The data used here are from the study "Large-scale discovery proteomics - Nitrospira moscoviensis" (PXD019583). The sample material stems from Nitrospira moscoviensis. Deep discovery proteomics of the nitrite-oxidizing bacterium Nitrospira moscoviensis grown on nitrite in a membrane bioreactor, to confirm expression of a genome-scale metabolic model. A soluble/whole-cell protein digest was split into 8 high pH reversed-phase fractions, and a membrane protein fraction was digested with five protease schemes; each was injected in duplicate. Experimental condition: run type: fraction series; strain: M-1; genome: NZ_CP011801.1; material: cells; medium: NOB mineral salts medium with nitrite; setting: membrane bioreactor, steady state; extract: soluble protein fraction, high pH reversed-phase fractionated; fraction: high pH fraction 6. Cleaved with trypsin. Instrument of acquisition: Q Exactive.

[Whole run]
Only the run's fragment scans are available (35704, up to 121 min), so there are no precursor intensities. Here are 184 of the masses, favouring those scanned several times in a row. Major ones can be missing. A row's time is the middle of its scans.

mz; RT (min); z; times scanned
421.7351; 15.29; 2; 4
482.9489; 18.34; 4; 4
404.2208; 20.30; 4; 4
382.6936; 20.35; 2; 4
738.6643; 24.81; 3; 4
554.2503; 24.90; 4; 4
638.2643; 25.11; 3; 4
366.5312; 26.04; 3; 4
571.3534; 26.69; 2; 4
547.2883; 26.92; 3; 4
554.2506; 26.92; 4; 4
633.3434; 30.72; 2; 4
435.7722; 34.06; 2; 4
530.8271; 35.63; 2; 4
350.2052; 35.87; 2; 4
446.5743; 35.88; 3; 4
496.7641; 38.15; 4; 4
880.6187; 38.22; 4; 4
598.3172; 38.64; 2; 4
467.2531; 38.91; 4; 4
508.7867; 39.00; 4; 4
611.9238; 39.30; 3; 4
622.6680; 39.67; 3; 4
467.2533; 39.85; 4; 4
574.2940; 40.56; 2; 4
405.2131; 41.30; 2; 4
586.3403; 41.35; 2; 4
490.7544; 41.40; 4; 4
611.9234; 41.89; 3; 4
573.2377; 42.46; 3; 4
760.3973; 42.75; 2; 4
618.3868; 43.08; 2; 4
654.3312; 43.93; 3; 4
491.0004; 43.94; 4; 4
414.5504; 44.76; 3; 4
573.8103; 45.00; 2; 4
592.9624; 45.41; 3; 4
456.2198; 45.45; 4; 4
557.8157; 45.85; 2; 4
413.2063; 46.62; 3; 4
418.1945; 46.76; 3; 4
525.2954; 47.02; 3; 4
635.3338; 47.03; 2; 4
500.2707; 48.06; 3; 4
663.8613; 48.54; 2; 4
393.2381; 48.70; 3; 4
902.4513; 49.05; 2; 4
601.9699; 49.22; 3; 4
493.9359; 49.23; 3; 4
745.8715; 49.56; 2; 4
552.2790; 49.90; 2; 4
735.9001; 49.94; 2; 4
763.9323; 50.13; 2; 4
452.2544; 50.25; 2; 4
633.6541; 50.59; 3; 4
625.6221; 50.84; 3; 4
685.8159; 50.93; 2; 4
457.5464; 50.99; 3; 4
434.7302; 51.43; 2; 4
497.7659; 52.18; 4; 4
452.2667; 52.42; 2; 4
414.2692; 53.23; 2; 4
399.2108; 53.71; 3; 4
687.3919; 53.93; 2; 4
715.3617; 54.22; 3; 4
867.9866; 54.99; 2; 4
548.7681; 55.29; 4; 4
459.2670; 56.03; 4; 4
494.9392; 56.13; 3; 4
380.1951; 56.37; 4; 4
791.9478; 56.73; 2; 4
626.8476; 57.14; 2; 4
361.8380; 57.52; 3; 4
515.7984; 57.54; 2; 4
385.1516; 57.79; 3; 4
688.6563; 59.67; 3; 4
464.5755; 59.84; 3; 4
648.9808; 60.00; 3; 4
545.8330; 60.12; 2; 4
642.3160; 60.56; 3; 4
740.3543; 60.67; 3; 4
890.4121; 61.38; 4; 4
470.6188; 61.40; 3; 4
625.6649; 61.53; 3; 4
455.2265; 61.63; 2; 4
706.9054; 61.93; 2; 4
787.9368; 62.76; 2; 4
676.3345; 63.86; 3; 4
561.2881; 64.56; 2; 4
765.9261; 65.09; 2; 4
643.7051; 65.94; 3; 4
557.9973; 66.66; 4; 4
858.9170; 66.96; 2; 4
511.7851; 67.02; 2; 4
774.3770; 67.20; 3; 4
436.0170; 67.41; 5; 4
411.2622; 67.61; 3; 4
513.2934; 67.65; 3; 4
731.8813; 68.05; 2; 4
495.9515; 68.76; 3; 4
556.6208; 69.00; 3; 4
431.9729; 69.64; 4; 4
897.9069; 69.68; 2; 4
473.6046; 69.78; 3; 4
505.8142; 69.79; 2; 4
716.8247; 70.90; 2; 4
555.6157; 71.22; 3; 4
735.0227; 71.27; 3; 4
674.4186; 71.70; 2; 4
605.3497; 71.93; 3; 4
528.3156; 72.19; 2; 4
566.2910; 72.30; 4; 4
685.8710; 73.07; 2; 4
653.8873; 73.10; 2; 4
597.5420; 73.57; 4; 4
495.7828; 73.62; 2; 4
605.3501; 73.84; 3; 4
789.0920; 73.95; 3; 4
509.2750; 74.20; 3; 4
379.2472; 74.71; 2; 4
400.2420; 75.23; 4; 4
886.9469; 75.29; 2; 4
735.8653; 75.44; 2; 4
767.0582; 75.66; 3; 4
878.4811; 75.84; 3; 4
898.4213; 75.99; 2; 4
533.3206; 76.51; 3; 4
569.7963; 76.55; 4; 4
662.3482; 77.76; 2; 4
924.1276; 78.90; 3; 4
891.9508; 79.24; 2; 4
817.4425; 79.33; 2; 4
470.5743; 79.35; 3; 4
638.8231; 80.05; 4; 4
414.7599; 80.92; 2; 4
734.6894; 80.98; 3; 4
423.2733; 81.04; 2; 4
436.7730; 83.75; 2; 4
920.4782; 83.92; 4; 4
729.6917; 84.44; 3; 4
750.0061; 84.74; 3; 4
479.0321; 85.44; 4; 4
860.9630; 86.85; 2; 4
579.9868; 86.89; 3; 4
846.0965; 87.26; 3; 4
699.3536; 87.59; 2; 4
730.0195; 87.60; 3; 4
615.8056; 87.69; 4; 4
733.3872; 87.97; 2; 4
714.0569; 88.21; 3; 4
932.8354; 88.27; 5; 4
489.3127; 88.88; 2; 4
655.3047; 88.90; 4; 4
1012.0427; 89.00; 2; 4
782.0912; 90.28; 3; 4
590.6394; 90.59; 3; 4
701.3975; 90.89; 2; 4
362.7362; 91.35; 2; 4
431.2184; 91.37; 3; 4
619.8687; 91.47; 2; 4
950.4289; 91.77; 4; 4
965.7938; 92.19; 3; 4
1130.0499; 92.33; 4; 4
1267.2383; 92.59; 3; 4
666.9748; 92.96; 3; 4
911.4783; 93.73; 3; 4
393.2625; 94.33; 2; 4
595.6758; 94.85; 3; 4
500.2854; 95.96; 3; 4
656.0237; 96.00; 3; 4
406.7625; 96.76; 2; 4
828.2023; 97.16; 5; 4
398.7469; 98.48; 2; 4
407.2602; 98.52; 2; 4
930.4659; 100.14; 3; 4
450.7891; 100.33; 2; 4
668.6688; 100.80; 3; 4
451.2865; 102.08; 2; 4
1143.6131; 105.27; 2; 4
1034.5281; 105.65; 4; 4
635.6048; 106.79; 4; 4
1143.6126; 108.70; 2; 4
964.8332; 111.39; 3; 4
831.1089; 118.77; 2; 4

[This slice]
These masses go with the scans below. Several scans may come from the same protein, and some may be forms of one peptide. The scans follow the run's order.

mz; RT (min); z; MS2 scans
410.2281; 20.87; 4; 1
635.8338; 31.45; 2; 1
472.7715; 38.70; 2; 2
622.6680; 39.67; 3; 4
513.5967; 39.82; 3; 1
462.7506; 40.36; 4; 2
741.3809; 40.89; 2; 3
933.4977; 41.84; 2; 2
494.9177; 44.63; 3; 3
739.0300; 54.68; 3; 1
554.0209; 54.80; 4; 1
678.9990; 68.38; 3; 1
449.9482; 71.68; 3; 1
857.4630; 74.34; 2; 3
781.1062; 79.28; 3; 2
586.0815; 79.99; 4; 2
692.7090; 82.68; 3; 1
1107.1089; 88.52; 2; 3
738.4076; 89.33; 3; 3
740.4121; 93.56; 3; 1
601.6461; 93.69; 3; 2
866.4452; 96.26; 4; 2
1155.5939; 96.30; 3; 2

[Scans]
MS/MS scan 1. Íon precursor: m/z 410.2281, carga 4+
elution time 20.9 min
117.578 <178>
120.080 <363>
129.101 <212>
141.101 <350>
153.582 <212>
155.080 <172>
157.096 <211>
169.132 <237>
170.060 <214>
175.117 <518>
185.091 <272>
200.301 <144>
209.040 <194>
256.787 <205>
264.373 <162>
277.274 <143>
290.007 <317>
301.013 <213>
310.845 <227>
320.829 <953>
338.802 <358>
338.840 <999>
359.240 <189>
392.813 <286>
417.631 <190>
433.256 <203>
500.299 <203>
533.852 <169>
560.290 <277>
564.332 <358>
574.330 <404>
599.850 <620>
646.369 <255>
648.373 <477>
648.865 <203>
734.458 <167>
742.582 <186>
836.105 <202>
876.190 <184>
Peak labels: 175.117 = y1; 500.299 = y8 2+; 564.332 = y9 2+; 599.850 = y10 2+; 648.373 = y11 2+; 185.091 = b2; 157.096 = a2
Ranked matches:
1. SPASPAQARPLHHLR - high, 90%
Source protein: Riboflavin biosynthesis protein RibD (ribD, A0A0K2GFG4)

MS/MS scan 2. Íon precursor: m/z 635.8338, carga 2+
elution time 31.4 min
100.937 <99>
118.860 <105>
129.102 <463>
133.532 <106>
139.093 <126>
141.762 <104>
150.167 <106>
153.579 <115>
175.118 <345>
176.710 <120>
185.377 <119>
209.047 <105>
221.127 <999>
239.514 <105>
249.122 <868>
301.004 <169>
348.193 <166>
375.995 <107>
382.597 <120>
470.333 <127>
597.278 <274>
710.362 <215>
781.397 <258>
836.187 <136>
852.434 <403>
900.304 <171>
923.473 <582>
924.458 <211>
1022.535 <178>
Peak labels: 175.118 = y1; 597.278 = y5; 710.362 = y6; 781.397 = y7; 852.434 = y8; 923.473 = y9; 1022.535 = y10; 249.122 = b2; 348.193 = b3; 221.127 = a2
Ranked matches:
1. TFVAAALNGNHR - very high, 99%
Source protein: Cyanate hydratase (cynS, A0A0K2GAS4)

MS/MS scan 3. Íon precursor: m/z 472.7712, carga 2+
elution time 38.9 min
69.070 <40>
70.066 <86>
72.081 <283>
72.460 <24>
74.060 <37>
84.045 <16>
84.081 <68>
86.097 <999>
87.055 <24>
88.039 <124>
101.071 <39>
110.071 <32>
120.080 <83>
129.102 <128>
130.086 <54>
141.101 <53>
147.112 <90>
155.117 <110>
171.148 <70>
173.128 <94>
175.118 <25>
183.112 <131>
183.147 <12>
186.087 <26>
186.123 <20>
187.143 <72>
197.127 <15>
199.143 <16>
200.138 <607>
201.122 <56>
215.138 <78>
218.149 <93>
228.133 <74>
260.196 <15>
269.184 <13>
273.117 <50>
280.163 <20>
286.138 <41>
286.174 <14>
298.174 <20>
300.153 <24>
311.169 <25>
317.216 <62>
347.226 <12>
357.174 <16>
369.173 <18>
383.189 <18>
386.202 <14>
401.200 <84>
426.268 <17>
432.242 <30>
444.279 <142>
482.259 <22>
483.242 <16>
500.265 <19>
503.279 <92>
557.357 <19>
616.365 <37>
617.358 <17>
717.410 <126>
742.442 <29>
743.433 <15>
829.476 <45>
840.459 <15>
Peak labels: 147.112 = y1; 218.149 = y2; 317.216 = y3; 432.242 = y4; 503.279 = y5; 616.365 = y6; 717.410 = y7; 228.133 = b2; 129.102 = y1-H2O; 130.086 = y1-NH3; 201.122 = y2-NH3; 311.169 = b3-H2O; 87.055 = a1; 200.138 = a2; 187.143 = internal IT-CO; 197.127 = internal IT-H2O; 215.138 = internal IT; 286.138 = internal ADV; 286.174 = internal TIA; 300.153 = internal IAD; 357.174 = internal ADVA; 401.200 = internal TIAD; 72.081 = imm(V); 74.060 = imm(T); 84.081 = imm(K-NH3); 86.097 = imm(L/I); 88.039 = imm(D)
Ranked matches:
1. NITIADVAK - very high, 99%
Source protein: Cyanate hydratase (cynS, A0A0K2GAS4)
Looks chimeric with: ISGQLPSLK, 2+, precursor 471.78. Ions: 260.196 = y2; 347.226 = y3; 386.202 = b4; 444.279 = y4; 742.442 = y7; 829.476 = y8

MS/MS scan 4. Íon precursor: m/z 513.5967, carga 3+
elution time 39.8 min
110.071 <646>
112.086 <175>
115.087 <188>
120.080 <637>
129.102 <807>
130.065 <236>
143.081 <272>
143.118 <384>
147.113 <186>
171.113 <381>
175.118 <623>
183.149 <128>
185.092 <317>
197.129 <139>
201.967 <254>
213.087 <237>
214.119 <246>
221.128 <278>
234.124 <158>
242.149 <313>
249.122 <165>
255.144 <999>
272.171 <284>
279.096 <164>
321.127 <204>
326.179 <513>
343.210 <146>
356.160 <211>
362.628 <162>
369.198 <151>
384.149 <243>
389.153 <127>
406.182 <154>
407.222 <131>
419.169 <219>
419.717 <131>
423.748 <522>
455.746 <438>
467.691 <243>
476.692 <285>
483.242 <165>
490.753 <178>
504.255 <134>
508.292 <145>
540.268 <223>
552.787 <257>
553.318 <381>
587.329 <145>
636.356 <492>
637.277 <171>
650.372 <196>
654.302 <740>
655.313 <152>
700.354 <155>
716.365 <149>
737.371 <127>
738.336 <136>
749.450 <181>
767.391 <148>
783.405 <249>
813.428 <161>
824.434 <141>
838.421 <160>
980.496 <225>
Peak labels: 175.118 = y1; 369.198 = y2; 483.242 = y3; 540.268 = y4; 654.302 = y5; 767.391 = y6; 838.421 = y7; 419.717 = y7 2+; 980.496 = y9; 490.753 = y9 2+; 637.277 = y5-NH3; 214.119 = internal AAA; 242.149 = internal VAA; 110.071 = imm(H); 112.086 = imm(R-NH3); 120.080 = imm(F)
Ranked matches:
1. NPTFVAAALNGNH(+57.02)R - high, 90%
Source protein: Cyanate hydratase (cynS, A0A0K2GAS4)

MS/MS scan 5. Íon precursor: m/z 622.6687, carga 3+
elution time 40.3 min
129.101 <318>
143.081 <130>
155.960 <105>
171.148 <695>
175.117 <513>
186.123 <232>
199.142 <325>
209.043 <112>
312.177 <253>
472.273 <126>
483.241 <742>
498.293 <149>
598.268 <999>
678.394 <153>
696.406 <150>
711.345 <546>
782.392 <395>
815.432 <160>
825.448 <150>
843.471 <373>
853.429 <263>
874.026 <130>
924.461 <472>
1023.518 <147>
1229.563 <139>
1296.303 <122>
Peak labels: 175.117 = y1; 312.177 = y2; 483.241 = y4; 598.268 = y5; 711.345 = y6; 782.392 = y7; 853.429 = y8; 924.461 = y9; 1023.518 = y10; 199.142 = b2; 696.406 = b7; 843.471 = b8; 678.394 = b7-H2O; 825.448 = b8-H2O; 498.293 = b10-H2O 2+; 171.148 = a2; 143.081 = internal AA; 186.123 = internal GK
Ranked matches:
1. VVGKNPTFVAAALN(+0.98)GNHR - very high, 98%
Source protein: Cyanate hydratase (cynS, A0A0K2GAS4)

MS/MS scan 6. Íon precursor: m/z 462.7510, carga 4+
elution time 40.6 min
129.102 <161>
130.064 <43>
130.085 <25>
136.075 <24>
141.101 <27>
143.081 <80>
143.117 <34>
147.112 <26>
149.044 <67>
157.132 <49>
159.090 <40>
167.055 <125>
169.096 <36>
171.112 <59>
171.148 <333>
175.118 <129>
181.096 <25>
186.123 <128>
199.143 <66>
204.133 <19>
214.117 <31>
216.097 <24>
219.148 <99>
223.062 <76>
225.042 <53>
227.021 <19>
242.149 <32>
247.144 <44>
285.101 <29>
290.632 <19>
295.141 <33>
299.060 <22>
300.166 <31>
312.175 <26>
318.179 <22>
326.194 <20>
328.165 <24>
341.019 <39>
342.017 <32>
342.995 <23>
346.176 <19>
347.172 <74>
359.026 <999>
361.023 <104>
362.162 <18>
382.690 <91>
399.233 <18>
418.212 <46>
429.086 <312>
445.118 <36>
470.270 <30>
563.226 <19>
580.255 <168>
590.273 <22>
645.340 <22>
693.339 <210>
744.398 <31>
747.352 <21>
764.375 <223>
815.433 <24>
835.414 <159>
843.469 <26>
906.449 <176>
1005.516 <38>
Peak labels: 175.118 = y1; 312.175 = y2; 580.255 = y5; 290.632 = y5 2+; 693.339 = y6; 347.172 = y6 2+; 764.375 = y7; 382.690 = y7 2+; 835.414 = y8; 418.212 = y8 2+; 906.449 = y9; 1005.516 = y10; 199.143 = b2; 843.469 = b8; 563.226 = y5-NH3; 747.352 = y7-NH3; 171.148 = a2; 214.117 = internal AAA; 242.149 = internal VAA; 300.166 = internal GKN; 318.179 = internal FVA; 328.165 = internal PTF-H2O; 346.176 = internal PTF; 399.233 = internal VGKN
Ranked matches:
1. VVGKNPTFVAAALNGN(-17.03)HR - low, 40%
2. VVGKNPTFVAAALN(-17.03)GNHR - very low, 35%
The doubt is over which residue is modified.
Source protein: Cyanate hydratase (cynS, A0A0K2GAS4), if the peptide is right

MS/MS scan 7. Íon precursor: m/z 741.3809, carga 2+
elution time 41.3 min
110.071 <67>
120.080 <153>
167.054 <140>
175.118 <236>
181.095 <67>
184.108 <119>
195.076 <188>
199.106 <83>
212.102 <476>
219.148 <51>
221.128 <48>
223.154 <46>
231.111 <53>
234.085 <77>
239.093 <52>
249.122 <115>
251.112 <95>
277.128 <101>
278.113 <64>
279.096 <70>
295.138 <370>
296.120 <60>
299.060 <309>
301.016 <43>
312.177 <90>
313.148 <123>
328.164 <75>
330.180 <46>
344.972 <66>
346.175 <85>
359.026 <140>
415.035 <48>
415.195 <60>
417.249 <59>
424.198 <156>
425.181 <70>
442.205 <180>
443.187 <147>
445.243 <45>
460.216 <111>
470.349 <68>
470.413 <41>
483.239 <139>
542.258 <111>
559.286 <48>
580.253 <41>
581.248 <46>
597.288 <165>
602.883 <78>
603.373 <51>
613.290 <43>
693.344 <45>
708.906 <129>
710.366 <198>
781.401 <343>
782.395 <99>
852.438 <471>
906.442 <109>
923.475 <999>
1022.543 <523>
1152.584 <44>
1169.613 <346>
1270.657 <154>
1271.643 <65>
Compared with scan 4, this peptide measures about 57.02 Da lighter. Recurring here: scan 4's y1. Shifted by that mass: scan 4's y2 to 312.177, y4 to 483.239, y5 to 597.288, y6 to 710.366, y7 to 781.401.
Peak labels: 175.118 = y1; 312.177 = y2; 483.239 = y4; 597.288 = y5; 710.366 = y6; 781.401 = y7; 852.438 = y8; 923.475 = y9; 1022.543 = y10; 1169.613 = y11; 1270.657 = y12; 212.102 = b2; 313.148 = b3; 460.216 = b4; 559.286 = b5; 580.253 = y5-NH3; 693.344 = y6-NH3; 906.442 = y9-NH3; 195.076 = b2-NH3; 295.138 = b3-H2O; 296.120 = b3-NH3; 442.205 = b4-H2O; 443.187 = b4-NH3; 542.258 = b5-NH3; 613.290 = b6-NH3; 184.108 = a2; 181.095 = internal PT-H2O; 199.106 = internal PT; 221.128 = internal TF-CO; 231.111 = internal TF-H2O; 249.122 = internal TF; 328.164 = internal PTF-H2O; 346.175 = internal PTF; 445.243 = internal PTFV; 110.071 = imm(H); 120.080 = imm(F)
Ranked matches:
1. NPTFVAAALNGNHR - very high, 99%
Source protein: Cyanate hydratase (cynS, A0A0K2GAS4)

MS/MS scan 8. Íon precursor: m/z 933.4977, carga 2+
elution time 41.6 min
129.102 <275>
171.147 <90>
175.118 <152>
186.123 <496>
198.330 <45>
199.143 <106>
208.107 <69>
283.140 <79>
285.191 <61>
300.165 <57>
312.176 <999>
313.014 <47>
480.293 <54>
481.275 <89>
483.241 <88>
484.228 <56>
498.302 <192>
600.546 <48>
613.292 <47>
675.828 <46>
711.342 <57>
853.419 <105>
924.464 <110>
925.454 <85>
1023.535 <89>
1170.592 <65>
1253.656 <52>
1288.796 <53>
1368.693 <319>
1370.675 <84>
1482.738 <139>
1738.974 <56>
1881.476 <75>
The same neutral mass as scan 5, in a different charge state. A modification may sit on another residue here, which would move the fragments between the two sites. The peaks in common include scan 5's b2, y1, y2, y6, y8, y9 and y10.
Peak labels: 175.118 = y1; 312.176 = y2; 484.228 = y4; 711.342 = y6; 853.419 = y8; 924.464 = y9; 1023.535 = y10; 1170.592 = y11; 1368.693 = y13; 1482.738 = y14; 199.143 = b2; 498.302 = b5; 480.293 = b5-H2O; 481.275 = b5-NH3; 171.147 = a2; 186.123 = internal GK; 285.191 = internal VGK; 300.165 = internal GKN
Ranked matches:
1. VVGKNPTFVAAALNGN(+0.98)HR - moderate, 70%
2. VVGKNPTFVAAALN(+0.98)GNHR - very low, 25%
The doubt is over which residue is modified.
Source protein: Cyanate hydratase (cynS, A0A0K2GAS4)

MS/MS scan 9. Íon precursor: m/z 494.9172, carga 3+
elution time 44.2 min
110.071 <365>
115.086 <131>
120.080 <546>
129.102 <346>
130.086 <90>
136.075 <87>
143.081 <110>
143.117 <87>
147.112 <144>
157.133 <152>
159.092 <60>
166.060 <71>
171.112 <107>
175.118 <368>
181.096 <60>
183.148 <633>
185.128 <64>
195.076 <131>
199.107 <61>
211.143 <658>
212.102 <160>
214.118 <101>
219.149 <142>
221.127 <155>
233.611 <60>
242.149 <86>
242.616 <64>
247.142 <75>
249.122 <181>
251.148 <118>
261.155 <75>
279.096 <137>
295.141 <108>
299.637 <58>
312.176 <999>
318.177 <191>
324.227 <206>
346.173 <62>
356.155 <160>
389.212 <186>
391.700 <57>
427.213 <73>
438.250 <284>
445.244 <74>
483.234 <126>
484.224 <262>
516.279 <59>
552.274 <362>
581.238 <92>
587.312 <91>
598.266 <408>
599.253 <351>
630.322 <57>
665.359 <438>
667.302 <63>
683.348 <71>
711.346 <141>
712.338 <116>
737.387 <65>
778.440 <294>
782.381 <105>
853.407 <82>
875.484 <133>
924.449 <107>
Compared with scan 7, this peptide measures about 0.98 Da heavier. Recurring here: scan 7's b2, y1 and y2. Shifted by that mass: that scan's y4 to 484.224, y5 to 598.266, y6 to 711.346, y7 to 782.381, y9 to 924.449.
Peak labels: 175.118 = y1; 312.176 = y2; 484.224 = y4; 242.616 = y4 2+; 598.266 = y5; 299.637 = y5 2+; 711.346 = y6; 782.381 = y7; 391.700 = y7 2+; 924.449 = y9; 212.102 = b2; 630.322 = b6; 581.238 = y5-NH3; 195.076 = b2-NH3; 295.141 = b3-H2O; 683.348 = b7-H2O; 214.118 = internal AAA; 242.149 = internal VAA; 318.177 = internal FVA; 346.173 = internal PTF; 445.244 = internal PTFV; 516.279 = internal PTFVA; 587.312 = internal PTFVAA; 110.071 = imm(H); 120.080 = imm(F)
Ranked matches:
1. NPTFVAAALNGN(+0.98)HR - high, 90%
2. NPTFVAAALN(+0.98)GNHR - very low, 5%
The doubt is over which residue is modified.
Source protein: Cyanate hydratase (cynS, A0A0K2GAS4)

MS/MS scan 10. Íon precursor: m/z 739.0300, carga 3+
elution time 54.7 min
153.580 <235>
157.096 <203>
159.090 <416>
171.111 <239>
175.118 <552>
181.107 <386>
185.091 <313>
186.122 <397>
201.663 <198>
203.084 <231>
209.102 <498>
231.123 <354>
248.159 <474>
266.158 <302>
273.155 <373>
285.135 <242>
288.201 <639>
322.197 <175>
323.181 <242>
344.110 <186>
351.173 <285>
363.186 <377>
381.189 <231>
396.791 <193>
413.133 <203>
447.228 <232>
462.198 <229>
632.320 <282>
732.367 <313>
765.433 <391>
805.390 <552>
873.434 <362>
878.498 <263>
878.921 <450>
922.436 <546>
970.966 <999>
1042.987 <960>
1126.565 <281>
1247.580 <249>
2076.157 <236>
Peak labels: 175.118 = y1; 323.181 = y5 2+; 805.390 = y14 2+; 878.921 = y15 2+; 922.436 = y16 2+; 970.966 = y17 2+; 1042.987 = y19 2+; 186.122 = b2; 273.155 = b3; 732.367 = b8; 157.096 = internal SP-CO; 185.091 = internal SP; 159.090 = imm(W)
Ranked matches:
1. KGSPSFGAWYGTELSAENRR selected as M+2 - high, 90%
Source protein: dTDP-4-dehydrorhamnose 3,5-epimerase (rmlC, A0A0K2GIC6)

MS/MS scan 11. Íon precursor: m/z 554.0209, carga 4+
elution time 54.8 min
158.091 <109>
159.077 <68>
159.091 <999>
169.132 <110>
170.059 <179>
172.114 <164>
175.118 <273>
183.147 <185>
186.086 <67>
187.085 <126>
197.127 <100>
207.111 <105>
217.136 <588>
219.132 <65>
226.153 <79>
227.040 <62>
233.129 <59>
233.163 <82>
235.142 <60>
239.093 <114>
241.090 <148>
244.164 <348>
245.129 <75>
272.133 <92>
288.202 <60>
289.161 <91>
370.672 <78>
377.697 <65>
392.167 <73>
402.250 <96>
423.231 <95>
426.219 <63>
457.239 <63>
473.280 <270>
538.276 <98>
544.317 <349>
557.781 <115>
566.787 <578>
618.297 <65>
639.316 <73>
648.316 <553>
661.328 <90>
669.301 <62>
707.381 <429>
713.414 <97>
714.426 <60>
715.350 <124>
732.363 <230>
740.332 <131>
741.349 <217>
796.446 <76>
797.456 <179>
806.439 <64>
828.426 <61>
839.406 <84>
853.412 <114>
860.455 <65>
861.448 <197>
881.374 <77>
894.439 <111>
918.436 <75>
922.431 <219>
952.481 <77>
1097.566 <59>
Peak labels: 175.118 = y1; 423.231 = y7 2+; 538.276 = y9 2+; 566.787 = y10 2+; 648.316 = y11 2+; 922.431 = y16 2+; 457.239 = b5; 661.328 = b7; 732.363 = b8; 918.436 = b9; 741.349 = b14 2+; 158.091 = y1-NH3; 828.426 = y7-NH3; 557.781 = y10-H2O 2+; 639.316 = y11-H2O 2+; 159.091 = imm(W)
Ranked matches:
1. KGSPSFGAWYGTELSAENRR - very high, 99%
Source protein: dTDP-4-dehydrorhamnose 3,5-epimerase (rmlC, A0A0K2GIC6)

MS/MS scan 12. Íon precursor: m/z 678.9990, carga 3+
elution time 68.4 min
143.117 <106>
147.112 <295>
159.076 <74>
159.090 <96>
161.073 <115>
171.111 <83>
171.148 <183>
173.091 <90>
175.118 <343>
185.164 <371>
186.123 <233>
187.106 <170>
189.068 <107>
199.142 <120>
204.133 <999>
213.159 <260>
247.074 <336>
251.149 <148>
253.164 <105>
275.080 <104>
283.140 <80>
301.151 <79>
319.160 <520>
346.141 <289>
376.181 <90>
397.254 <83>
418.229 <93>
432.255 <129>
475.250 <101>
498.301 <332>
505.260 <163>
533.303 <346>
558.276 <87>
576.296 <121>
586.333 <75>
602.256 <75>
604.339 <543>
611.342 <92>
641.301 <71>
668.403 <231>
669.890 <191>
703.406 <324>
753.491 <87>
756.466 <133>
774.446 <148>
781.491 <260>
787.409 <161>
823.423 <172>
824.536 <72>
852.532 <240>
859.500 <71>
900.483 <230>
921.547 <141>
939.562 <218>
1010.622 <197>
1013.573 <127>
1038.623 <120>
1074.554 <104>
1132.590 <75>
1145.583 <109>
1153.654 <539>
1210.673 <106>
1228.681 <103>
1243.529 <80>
Peak labels: 175.118 = y1; 432.255 = y4; 533.303 = y5; 604.339 = y6; 703.406 = y7; 774.446 = y8; 1132.590 = y12; 189.068 = b2; 586.333 = y6-H2O; 1243.529 = b12-H2O; 161.073 = a2
Ranked matches:
1. GMIDSYHVDAATAVATSAVR - high, 90%
Source protein: Exopolyphosphatase (gppA, A0A0K2GAY6)
Looks chimeric with: LRLDGLIASVDGK, 2+, precursor 678.89. Ions: 147.112 = y1; 204.133 = y2; 319.160 = y3; 418.229 = y4; 498.301 = b4; 505.260 = y5; 576.296 = y6; 668.403 = b6; 781.491 = b7; 852.532 = b8; 939.562 = b9; 1038.623 = b10; 1153.654 = b11; 1210.673 = b12

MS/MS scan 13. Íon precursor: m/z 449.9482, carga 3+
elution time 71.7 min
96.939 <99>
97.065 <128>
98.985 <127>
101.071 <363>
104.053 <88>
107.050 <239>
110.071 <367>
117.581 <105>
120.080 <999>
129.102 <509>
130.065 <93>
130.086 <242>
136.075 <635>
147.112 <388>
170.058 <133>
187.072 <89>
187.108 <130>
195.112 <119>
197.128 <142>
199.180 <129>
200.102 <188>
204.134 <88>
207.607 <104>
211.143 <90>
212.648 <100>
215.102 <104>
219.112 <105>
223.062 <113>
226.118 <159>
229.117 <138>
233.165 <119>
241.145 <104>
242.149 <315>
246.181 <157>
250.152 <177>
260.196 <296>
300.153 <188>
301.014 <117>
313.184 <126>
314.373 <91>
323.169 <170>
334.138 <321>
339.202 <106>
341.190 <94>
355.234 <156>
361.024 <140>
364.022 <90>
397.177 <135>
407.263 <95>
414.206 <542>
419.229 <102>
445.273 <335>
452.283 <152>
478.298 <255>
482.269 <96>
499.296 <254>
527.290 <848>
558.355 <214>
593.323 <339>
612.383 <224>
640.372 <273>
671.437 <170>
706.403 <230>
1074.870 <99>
Peak labels: 147.112 = y1; 246.181 = y2; 445.273 = y4; 558.355 = y5; 671.437 = y6; 242.149 = b2; 355.234 = b3; 452.283 = b4; 129.102 = y1-H2O; 130.086 = y1-NH3; 101.071 = imm(Q)
Ranked matches:
1. LQIPPQLIAQVK - very high, 99%
Source protein: Uncharacterized protein (NITMOv2_0848, A0A0K2G8J3)
Looks chimeric with: QRELILDAFLK, 3+, precursor 449.26. Ions: 260.196 = y2; 407.263 = y3; 414.206 = b3; 478.298 = y4; 527.290 = b4; 593.323 = y5; 640.372 = b5; 706.403 = y6

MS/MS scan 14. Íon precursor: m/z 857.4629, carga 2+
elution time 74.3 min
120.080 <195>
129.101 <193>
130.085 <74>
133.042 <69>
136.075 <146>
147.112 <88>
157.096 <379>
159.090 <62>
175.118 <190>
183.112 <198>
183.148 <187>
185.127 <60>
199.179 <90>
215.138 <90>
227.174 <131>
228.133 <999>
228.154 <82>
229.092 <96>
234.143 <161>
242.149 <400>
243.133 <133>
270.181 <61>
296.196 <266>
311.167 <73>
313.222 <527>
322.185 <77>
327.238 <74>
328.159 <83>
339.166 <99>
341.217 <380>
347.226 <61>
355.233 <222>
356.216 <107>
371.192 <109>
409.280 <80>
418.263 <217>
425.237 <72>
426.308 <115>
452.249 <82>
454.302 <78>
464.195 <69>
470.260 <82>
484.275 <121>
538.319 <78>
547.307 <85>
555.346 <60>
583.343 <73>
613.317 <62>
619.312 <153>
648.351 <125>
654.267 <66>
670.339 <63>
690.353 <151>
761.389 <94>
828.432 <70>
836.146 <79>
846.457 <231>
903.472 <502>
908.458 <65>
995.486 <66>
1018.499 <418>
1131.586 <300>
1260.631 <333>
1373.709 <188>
Peak labels: 147.112 = y1; 234.143 = y2; 347.226 = y3; 418.263 = y4; 547.307 = y5; 648.351 = y6; 846.457 = y8; 903.472 = y9; 1018.499 = y10; 1131.586 = y11; 1260.631 = y12; 1373.709 = y13; 157.096 = b2; 228.133 = b3; 341.217 = b4; 454.302 = b5; 583.343 = b6; 130.085 = y1-NH3; 129.101 = a2; 313.222 = a4; 426.308 = a5; 555.346 = a6; 185.127 = internal AL; 199.179 = internal LL-CO; 215.138 = internal LE-CO; 227.174 = internal LL; 242.149 = internal GAL; 243.133 = internal LE; 355.233 = internal GALL; 356.216 = internal LLE; 613.317 = internal PTTEAL
Ranked matches:
1. VGALLELDGPTTEALSK - very high, 99%
Source protein: Cyanate hydratase (cynS, A0A0K2GAS4)

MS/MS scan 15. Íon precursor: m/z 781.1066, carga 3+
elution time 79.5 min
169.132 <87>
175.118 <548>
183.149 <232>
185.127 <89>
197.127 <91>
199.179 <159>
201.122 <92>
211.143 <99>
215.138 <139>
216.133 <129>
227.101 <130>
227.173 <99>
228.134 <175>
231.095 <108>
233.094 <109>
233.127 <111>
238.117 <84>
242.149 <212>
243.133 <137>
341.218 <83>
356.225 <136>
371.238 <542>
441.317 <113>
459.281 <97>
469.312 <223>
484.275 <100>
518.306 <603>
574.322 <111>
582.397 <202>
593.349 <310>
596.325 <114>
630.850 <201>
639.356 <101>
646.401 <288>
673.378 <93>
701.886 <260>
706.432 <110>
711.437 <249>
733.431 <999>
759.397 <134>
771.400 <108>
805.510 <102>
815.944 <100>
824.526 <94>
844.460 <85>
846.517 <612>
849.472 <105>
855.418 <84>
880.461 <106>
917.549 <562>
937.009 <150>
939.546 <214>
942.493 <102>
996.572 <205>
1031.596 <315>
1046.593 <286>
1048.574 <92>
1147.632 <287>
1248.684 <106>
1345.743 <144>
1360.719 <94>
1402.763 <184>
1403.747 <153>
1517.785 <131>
Peak labels: 175.118 = y1; 371.238 = y3; 518.306 = y4; 646.401 = y5; 733.431 = y6; 846.517 = y7; 917.549 = y8; 459.281 = y8 2+; 1046.593 = y9; 1147.632 = y10; 574.322 = y10 2+; 1248.684 = y11; 1345.743 = y12; 673.378 = y12 2+; 1402.763 = y13; 701.886 = y13 2+; 1517.785 = y14; 759.397 = y14 2+; 815.944 = y15 2+; 880.461 = y16 2+; 937.009 = y17 2+; 356.225 = b4; 469.312 = b5; 582.397 = b6; 711.437 = b7; 824.526 = b8; 939.546 = b9; 996.572 = b10; 1048.574 = y20-H2O 2+; 211.143 = b2-NH3; 639.356 = b13-H2O 2+; 441.317 = a5; 169.132 = internal PV-CO; 185.127 = internal AL; 197.127 = internal PV; 199.179 = internal LL-CO; 201.122 = internal LS; 215.138 = internal LE-CO; 216.133 = internal SK; 227.173 = internal LL; 228.134 = internal VGA; 231.095 = internal TE; 242.149 = internal GAL; 243.133 = internal LE; 341.218 = internal VGAL
Ranked matches:
1. KVGALLELDGPTTEALSKFPVR - very high, 99%
Source protein: Cyanate hydratase (cynS, A0A0K2GAS4)

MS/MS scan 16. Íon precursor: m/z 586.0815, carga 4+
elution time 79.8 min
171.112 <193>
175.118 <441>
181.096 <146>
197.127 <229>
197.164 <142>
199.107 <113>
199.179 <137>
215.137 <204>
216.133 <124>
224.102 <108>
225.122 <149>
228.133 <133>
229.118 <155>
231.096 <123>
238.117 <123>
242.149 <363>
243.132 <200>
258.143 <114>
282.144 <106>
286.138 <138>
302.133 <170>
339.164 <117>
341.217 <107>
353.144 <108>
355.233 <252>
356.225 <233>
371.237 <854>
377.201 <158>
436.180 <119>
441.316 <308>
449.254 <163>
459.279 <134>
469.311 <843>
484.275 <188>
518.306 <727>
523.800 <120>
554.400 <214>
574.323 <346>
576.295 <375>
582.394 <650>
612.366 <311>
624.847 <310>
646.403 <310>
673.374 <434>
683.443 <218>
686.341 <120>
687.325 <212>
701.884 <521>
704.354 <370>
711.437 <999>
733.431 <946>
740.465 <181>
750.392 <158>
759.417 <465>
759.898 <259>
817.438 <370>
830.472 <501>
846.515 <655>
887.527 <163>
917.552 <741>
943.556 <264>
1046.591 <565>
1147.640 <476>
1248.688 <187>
The same neutral mass as scan 15, at another charge and at about the same time. Recurring here: scan 15's y8, y8 2+, y9, y10, y10 2+, y11, y12 2+ and y13 2+.
Peak labels: 175.118 = y1; 371.237 = y3; 518.306 = y4; 646.403 = y5; 733.431 = y6; 846.515 = y7; 917.552 = y8; 459.279 = y8 2+; 1046.591 = y9; 523.800 = y9 2+; 1147.640 = y10; 574.323 = y10 2+; 1248.688 = y11; 624.847 = y11 2+; 673.374 = y12 2+; 449.254 = y12 3+; 701.884 = y13 2+; 356.225 = b4; 469.311 = b5; 582.394 = b6; 711.437 = b7; 750.392 = y14-H2O 2+; 441.316 = a5; 554.400 = a6; 683.443 = a7; 171.112 = internal PT-CO; 181.096 = internal PT-H2O; 197.127 = internal PV; 199.107 = internal PT; 215.137 = internal LE-CO; 216.133 = internal SK; 225.122 = internal LE-H2O; 228.133 = internal VGA; 229.118 = internal LD; 231.096 = internal TE; 242.149 = internal GAL; 243.132 = internal LE; 286.138 = internal LDG; 302.133 = internal TEA; 341.217 = internal VGAL; 355.233 = internal GALL
Ranked matches:
1. KVGALLELDGPTTEALSKFPVR - very high, 99%
Source protein: Cyanate hydratase (cynS, A0A0K2GAS4)

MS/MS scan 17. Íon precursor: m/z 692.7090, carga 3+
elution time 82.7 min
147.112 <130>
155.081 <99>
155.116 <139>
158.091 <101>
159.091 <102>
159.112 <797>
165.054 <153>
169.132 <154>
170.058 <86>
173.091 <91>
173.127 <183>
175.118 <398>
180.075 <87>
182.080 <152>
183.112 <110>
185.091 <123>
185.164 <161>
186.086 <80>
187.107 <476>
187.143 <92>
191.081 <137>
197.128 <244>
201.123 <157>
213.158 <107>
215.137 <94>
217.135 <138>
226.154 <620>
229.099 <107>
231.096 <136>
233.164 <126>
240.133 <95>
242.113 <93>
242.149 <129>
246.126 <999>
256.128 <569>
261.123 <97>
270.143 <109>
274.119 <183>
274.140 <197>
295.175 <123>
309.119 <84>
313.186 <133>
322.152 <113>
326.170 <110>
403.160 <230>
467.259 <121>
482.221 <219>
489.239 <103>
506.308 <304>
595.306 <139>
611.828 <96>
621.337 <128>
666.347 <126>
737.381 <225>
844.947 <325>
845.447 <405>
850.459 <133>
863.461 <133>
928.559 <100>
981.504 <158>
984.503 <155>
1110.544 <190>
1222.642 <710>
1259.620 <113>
Peak labels: 175.118 = y1; 506.308 = y4; 621.337 = y5; 863.461 = y7; 1222.642 = y10; 611.828 = y10 2+; 844.947 = y15 2+; 187.107 = b2; 274.140 = b3; 158.091 = y1-NH3; 845.447 = y7-H2O; 256.128 = b3-H2O; 467.259 = b10-NH3 2+; 159.112 = a2; 242.113 = internal PGS; 295.175 = internal SPK-H2O; 313.186 = internal SPK
Ranked matches:
1. SVSLPGSPKPYVEIDLAFR selected as M+1 - high, 90%
Source protein: Uncharacterized protein (NITMOv2_4145, A0A0K2GIT5)

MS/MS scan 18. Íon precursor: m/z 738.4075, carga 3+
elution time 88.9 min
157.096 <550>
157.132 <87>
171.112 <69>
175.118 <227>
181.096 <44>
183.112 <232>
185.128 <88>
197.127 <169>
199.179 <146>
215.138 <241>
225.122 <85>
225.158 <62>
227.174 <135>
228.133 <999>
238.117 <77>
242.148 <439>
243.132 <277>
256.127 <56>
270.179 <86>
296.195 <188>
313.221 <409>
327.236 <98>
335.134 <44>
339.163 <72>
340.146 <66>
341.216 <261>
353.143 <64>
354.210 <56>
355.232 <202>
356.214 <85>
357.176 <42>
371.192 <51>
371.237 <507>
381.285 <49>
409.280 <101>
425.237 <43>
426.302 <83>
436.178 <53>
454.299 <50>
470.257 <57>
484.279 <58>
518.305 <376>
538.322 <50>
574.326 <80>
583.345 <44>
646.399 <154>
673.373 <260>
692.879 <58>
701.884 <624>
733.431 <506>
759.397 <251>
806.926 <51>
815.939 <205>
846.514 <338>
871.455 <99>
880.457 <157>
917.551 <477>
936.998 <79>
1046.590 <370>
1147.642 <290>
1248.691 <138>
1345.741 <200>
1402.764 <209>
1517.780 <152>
Relative to scan 16, this peptide measures about 128.10 Da lighter. Recurring here: that scan's y7, y8, y9, y10, y10 2+, y11, y12 2+ and y13 2+. Shifted by that mass: scan 16's b4 to 228.133 (b3 here), b5 to 341.216 (b4 here), b6 to 454.299 (b5 here), b7 to 583.345 (b6 here).
Peak labels: 175.118 = y1; 371.237 = y3; 518.305 = y4; 646.399 = y5; 733.431 = y6; 846.514 = y7; 917.551 = y8; 1046.590 = y9; 1147.642 = y10; 574.326 = y10 2+; 1248.691 = y11; 1345.741 = y12; 673.373 = y12 2+; 1402.764 = y13; 701.884 = y13 2+; 1517.780 = y14; 759.397 = y14 2+; 815.939 = y15 2+; 880.457 = y16 2+; 936.998 = y17 2+; 157.096 = b2; 228.133 = b3; 341.216 = b4; 454.299 = b5; 583.345 = b6; 354.210 = y3-NH3; 692.879 = y13-H2O 2+; 806.926 = y15-H2O 2+; 871.455 = y16-H2O 2+; 313.221 = a4; 426.302 = a5; 157.132 = internal AL-CO; 185.128 = internal AL; 197.127 = internal PV; 199.179 = internal LL-CO; 215.138 = internal LE-CO; 225.122 = internal LE-H2O; 227.174 = internal LL; 238.117 = internal GPT-H2O; 242.148 = internal GAL; 243.132 = internal LE; 256.127 = internal GPT; 355.232 = internal GALL; 356.214 = internal LLE; 357.176 = internal GPTT
Ranked matches:
1. VGALLELDGPTTEALSKFPVR - very high, 99%
Source protein: Cyanate hydratase (cynS, A0A0K2GAS4)

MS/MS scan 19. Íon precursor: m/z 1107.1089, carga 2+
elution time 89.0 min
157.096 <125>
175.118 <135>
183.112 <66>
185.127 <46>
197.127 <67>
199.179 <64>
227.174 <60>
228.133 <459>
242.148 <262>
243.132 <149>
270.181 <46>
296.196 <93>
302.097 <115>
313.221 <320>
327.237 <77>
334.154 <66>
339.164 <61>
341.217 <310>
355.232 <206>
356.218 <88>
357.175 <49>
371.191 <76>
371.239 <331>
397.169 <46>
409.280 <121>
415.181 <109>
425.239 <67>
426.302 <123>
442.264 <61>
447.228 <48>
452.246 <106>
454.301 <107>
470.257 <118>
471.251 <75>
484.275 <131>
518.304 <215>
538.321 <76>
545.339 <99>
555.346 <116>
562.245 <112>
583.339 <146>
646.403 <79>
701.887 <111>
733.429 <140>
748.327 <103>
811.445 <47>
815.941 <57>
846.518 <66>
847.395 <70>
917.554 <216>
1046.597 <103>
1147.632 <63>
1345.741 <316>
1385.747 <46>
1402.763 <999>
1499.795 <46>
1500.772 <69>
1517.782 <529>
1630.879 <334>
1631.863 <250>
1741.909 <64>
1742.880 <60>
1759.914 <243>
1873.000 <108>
Same neutral mass as scan 18, in a different charge state and at about the same time. The peaks in common include that scan's y8, y9, y10, y12, y13, y13 2+, y14 and y15 2+.
Peak labels: 175.118 = y1; 371.239 = y3; 518.304 = y4; 646.403 = y5; 733.429 = y6; 846.518 = y7; 917.554 = y8; 1046.597 = y9; 1147.632 = y10; 1345.741 = y12; 1402.763 = y13; 701.887 = y13 2+; 1517.782 = y14; 1630.879 = y15; 815.941 = y15 2+; 1759.914 = y16; 1873.000 = y17; 157.096 = b2; 228.133 = b3; 341.217 = b4; 454.301 = b5; 583.339 = b6; 811.445 = b8; 1385.747 = y13-NH3; 1499.795 = y14-H2O; 1500.772 = y14-NH3; 1741.909 = y16-H2O; 1742.880 = y16-NH3; 313.221 = a4; 426.302 = a5; 555.346 = a6; 185.127 = internal AL; 197.127 = internal PV; 199.179 = internal LL-CO; 227.174 = internal LL; 242.148 = internal GAL; 243.132 = internal LE; 355.232 = internal GALL; 356.218 = internal LLE; 357.175 = internal GPTT; 415.181 = internal ELDG
Ranked matches:
1. VGALLELDGPTTEALSKFPVR - very high, 99%
Source protein: Cyanate hydratase (cynS, A0A0K2GAS4)

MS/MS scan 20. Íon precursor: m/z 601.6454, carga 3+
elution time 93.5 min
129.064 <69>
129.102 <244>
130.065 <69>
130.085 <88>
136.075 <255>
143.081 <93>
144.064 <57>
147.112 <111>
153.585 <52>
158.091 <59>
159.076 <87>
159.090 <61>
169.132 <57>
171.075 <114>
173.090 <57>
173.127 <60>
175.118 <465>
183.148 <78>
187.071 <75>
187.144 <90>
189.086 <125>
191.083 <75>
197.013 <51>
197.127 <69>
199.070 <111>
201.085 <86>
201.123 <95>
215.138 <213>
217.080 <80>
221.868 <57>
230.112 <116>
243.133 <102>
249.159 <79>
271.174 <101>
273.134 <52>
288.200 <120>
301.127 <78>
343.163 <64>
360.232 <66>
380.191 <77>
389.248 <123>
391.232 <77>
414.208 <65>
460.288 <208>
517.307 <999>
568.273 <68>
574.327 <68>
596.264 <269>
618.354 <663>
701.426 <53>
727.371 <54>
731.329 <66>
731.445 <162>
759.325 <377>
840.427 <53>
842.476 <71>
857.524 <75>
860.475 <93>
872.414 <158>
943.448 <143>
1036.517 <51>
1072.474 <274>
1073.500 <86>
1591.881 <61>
Peak labels: 175.118 = y1; 288.200 = y2; 389.248 = y3; 460.288 = y4; 517.307 = y5; 618.354 = y6; 731.445 = y7; 860.475 = y8; 217.080 = b2; 596.264 = b5; 759.325 = b6; 872.414 = b7; 943.448 = b8; 1072.474 = b9; 158.091 = y1-NH3; 271.174 = y2-NH3; 842.476 = y8-H2O; 199.070 = b2-H2O; 189.086 = a2; 568.273 = a5; 731.329 = a6; 129.064 = internal GA; 159.076 = internal TG; 173.090 = internal AT; 187.144 = internal LT-CO; 197.127 = internal LT-H2O; 201.085 = internal AE; 215.138 = internal LT; 230.112 = internal TGA; 243.133 = internal EL; 273.134 = internal HY-CO; 301.127 = internal HY; 380.191 = internal ELH; 414.208 = internal LHY; 136.075 = imm(Y)
Ranked matches:
1. DTELHYLAELTGATLR - very high, 99%
Source protein: Uncharacterized protein (NITMOv2_4145, A0A0K2GIT5)

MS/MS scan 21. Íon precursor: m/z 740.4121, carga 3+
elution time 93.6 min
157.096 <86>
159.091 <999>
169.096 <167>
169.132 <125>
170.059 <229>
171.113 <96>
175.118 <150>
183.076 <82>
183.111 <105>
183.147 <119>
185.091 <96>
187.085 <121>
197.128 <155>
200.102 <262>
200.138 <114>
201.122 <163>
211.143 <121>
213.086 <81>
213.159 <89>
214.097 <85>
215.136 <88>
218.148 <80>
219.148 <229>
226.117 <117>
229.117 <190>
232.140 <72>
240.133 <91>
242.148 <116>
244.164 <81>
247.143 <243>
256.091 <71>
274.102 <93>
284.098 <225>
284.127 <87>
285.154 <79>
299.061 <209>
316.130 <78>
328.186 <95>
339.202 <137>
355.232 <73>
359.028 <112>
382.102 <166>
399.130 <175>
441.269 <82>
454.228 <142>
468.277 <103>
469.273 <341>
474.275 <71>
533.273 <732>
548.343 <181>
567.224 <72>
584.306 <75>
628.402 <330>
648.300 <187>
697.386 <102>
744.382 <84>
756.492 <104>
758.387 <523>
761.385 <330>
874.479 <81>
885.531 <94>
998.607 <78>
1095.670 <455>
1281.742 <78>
Peak labels: 218.148 = y2; 628.402 = y6; 756.492 = y7; 885.531 = y8; 998.607 = y9; 1095.670 = y10; 548.343 = y10 2+; 1281.742 = y11; 200.138 = y2-H2O; 201.122 = y2-NH3; 284.098 = b2-NH3; 399.130 = b3-NH3; 567.224 = b5-NH3; 242.148 = internal ALG; 339.202 = internal PALG; 355.232 = internal ALGI; 468.277 = internal PIEK; 159.091 = imm(W)
Ranked matches:
1. WNDPALGIAWPIEKPILSAK - high, 90%
Source protein: dTDP-4-dehydrorhamnose 3,5-epimerase (rmlC, A0A0K2GIC6)

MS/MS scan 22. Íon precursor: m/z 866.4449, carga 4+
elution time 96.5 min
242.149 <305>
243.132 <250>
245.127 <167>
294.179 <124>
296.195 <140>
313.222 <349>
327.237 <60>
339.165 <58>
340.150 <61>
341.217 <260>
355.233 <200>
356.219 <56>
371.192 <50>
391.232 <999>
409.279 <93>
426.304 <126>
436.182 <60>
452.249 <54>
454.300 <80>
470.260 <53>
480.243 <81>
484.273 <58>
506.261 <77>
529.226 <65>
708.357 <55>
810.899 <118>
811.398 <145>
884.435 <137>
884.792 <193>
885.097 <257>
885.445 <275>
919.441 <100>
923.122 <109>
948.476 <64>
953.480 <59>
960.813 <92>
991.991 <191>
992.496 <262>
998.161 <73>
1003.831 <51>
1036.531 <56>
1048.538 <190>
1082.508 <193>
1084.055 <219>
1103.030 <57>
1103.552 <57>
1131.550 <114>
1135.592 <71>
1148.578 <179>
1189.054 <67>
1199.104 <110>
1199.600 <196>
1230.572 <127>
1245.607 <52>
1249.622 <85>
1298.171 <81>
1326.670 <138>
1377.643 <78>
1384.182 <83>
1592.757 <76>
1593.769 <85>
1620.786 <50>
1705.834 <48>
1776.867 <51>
Against scan 19, this peptide measures about 1249.55 Da heavier. Shared peaks include that scan's b4 and b5. Shifted by that mass, divided by the ion's charge: scan 19's y3 to 1620.786 (y14 here), y13 2+ to 1326.670 (y24 2+ here).
Peak labels: 294.179 = y2; 391.232 = y3; 506.261 = y4; 708.357 = y6; 919.441 = y8; 1082.508 = y9; 1620.786 = y14; 810.899 = y14 2+; 884.435 = y15 2+; 948.476 = y16 2+; 991.991 = y17 2+; 1048.538 = y18 2+; 1084.055 = y19 2+; 1148.578 = y20 2+; 1199.104 = y21 2+; 1249.622 = y22 2+; 1298.171 = y23 2+; 1326.670 = y24 2+; 1384.182 = y25 2+; 923.122 = y25 3+; 960.813 = y26 3+; 1003.831 = y27 3+; 341.217 = b4; 454.300 = b5; 313.222 = a4; 426.304 = a5; 242.149 = internal GAL; 243.132 = internal LE; 245.127 = internal FP; 355.233 = internal GALL; 356.219 = internal LLE; 529.226 = internal PNTTD; 811.398 = y14 2+ 13C; 992.496 = y17 2+ 13C; 1199.600 = y21 2+ 13C
Ranked matches:
1. VGALLELDGPTTEALSKFPVRADYPNTTDPFK - very high, 99%
Source protein: Cyanate hydratase (cynS, A0A0K2GAS4)

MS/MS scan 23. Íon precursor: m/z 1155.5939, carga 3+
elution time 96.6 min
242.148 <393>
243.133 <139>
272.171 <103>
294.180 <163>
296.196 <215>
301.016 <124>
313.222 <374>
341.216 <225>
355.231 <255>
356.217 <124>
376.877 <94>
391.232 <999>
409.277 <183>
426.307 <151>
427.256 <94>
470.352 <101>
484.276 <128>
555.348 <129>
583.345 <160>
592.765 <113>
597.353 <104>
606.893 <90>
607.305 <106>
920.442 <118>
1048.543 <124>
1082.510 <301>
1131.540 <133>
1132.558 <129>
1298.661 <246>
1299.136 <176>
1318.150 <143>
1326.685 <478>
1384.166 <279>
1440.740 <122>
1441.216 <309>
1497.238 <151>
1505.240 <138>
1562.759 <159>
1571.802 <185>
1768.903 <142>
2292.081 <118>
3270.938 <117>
Peak labels: 294.180 = y2; 391.232 = y3; 607.305 = y5; 1082.510 = y9; 1048.543 = y18 2+; 1384.166 = y25 2+; 1505.240 = y27 2+; 341.216 = b4; 583.345 = b6; 1318.150 = y24-NH3 2+; 313.222 = a4; 555.348 = a6; 242.148 = internal GAL; 355.231 = internal GALL; 356.217 = internal LLE; 427.256 = internal ALLE
Ranked matches:
1. VGALLELDGPTTEALSKFPVRADYPNTTDPFK selected as M+2 - high, 90%
Source protein: Cyanate hydratase (cynS, A0A0K2GAS4)

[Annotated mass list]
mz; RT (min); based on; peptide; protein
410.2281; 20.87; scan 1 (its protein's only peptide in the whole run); SPASPAQARPLHHLR; ribD (rests on one peptide)
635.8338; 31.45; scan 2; TFVAAALNGNHR; cynS
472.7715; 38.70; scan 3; NITIADVAK; cynS
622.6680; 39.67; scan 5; VVGKNPTFVAAALN(+0.98)GNHR; cynS
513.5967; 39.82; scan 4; NPTFVAAALNGNH(+57.02)R; cynS
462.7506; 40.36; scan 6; VVGKNPTFVAAALNGN(-17.03)HR (only a guess); cynS, if the peptide is right
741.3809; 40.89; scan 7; NPTFVAAALNGNHR; cynS
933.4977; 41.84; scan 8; VVGKNPTFVAAALNGN(+0.98)HR (site uncertain); cynS
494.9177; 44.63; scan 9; NPTFVAAALNGN(+0.98)HR (site uncertain); cynS
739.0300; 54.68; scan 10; KGSPSFGAWYGTELSAENRR selected as M+2; rmlC
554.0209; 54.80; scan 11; KGSPSFGAWYGTELSAENRR; rmlC
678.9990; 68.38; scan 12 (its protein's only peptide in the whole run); GMIDSYHVDAATAVATSAVR; gppA (rests on one peptide)
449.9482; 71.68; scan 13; LQIPPQLIAQVK; Uncharacterized protein (A0A0K2G8J3)
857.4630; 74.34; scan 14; VGALLELDGPTTEALSK; cynS
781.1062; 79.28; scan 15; KVGALLELDGPTTEALSKFPVR; cynS
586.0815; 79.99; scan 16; KVGALLELDGPTTEALSKFPVR; cynS
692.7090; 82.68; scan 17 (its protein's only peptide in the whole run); SVSLPGSPKPYVEIDLAFR selected as M+1; Uncharacterized protein (A0A0K2GIT5) (rests on one peptide)
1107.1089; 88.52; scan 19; VGALLELDGPTTEALSKFPVR; cynS
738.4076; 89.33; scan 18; VGALLELDGPTTEALSKFPVR; cynS
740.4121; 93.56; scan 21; WNDPALGIAWPIEKPILSAK; rmlC
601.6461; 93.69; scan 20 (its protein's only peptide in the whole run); DTELHYLAELTGATLR; Uncharacterized protein (A0A0K2GIT5) (rests on one peptide)
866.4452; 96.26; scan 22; VGALLELDGPTTEALSKFPVRADYPNTTDPFK; cynS
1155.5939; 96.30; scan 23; VGALLELDGPTTEALSKFPVRADYPNTTDPFK selected as M+2; cynS

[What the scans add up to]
- Scans 2, 3, 4, 5, 7, 8, 9, 14, 15, 16, 18, 19, 22 and 23: 8 peptides of Cyanate hydratase (cynS, A0A0K2GAS4). These scans cover residues 18-44 and 52-84 of its 146 residues. Scan 6 may belong here too.
- Scans 10, 11 and 21: 2 peptides of dTDP-4-dehydrorhamnose 3,5-epimerase (rmlC, A0A0K2GIC6). These scans cover residues 88-107 and 146-165 of its 190 residues.
- Scans 17 and 20: 2 peptides of Uncharacterized protein (NITMOv2_4145, A0A0K2GIT5). These scans cover residues 303-337 of its 458 residues.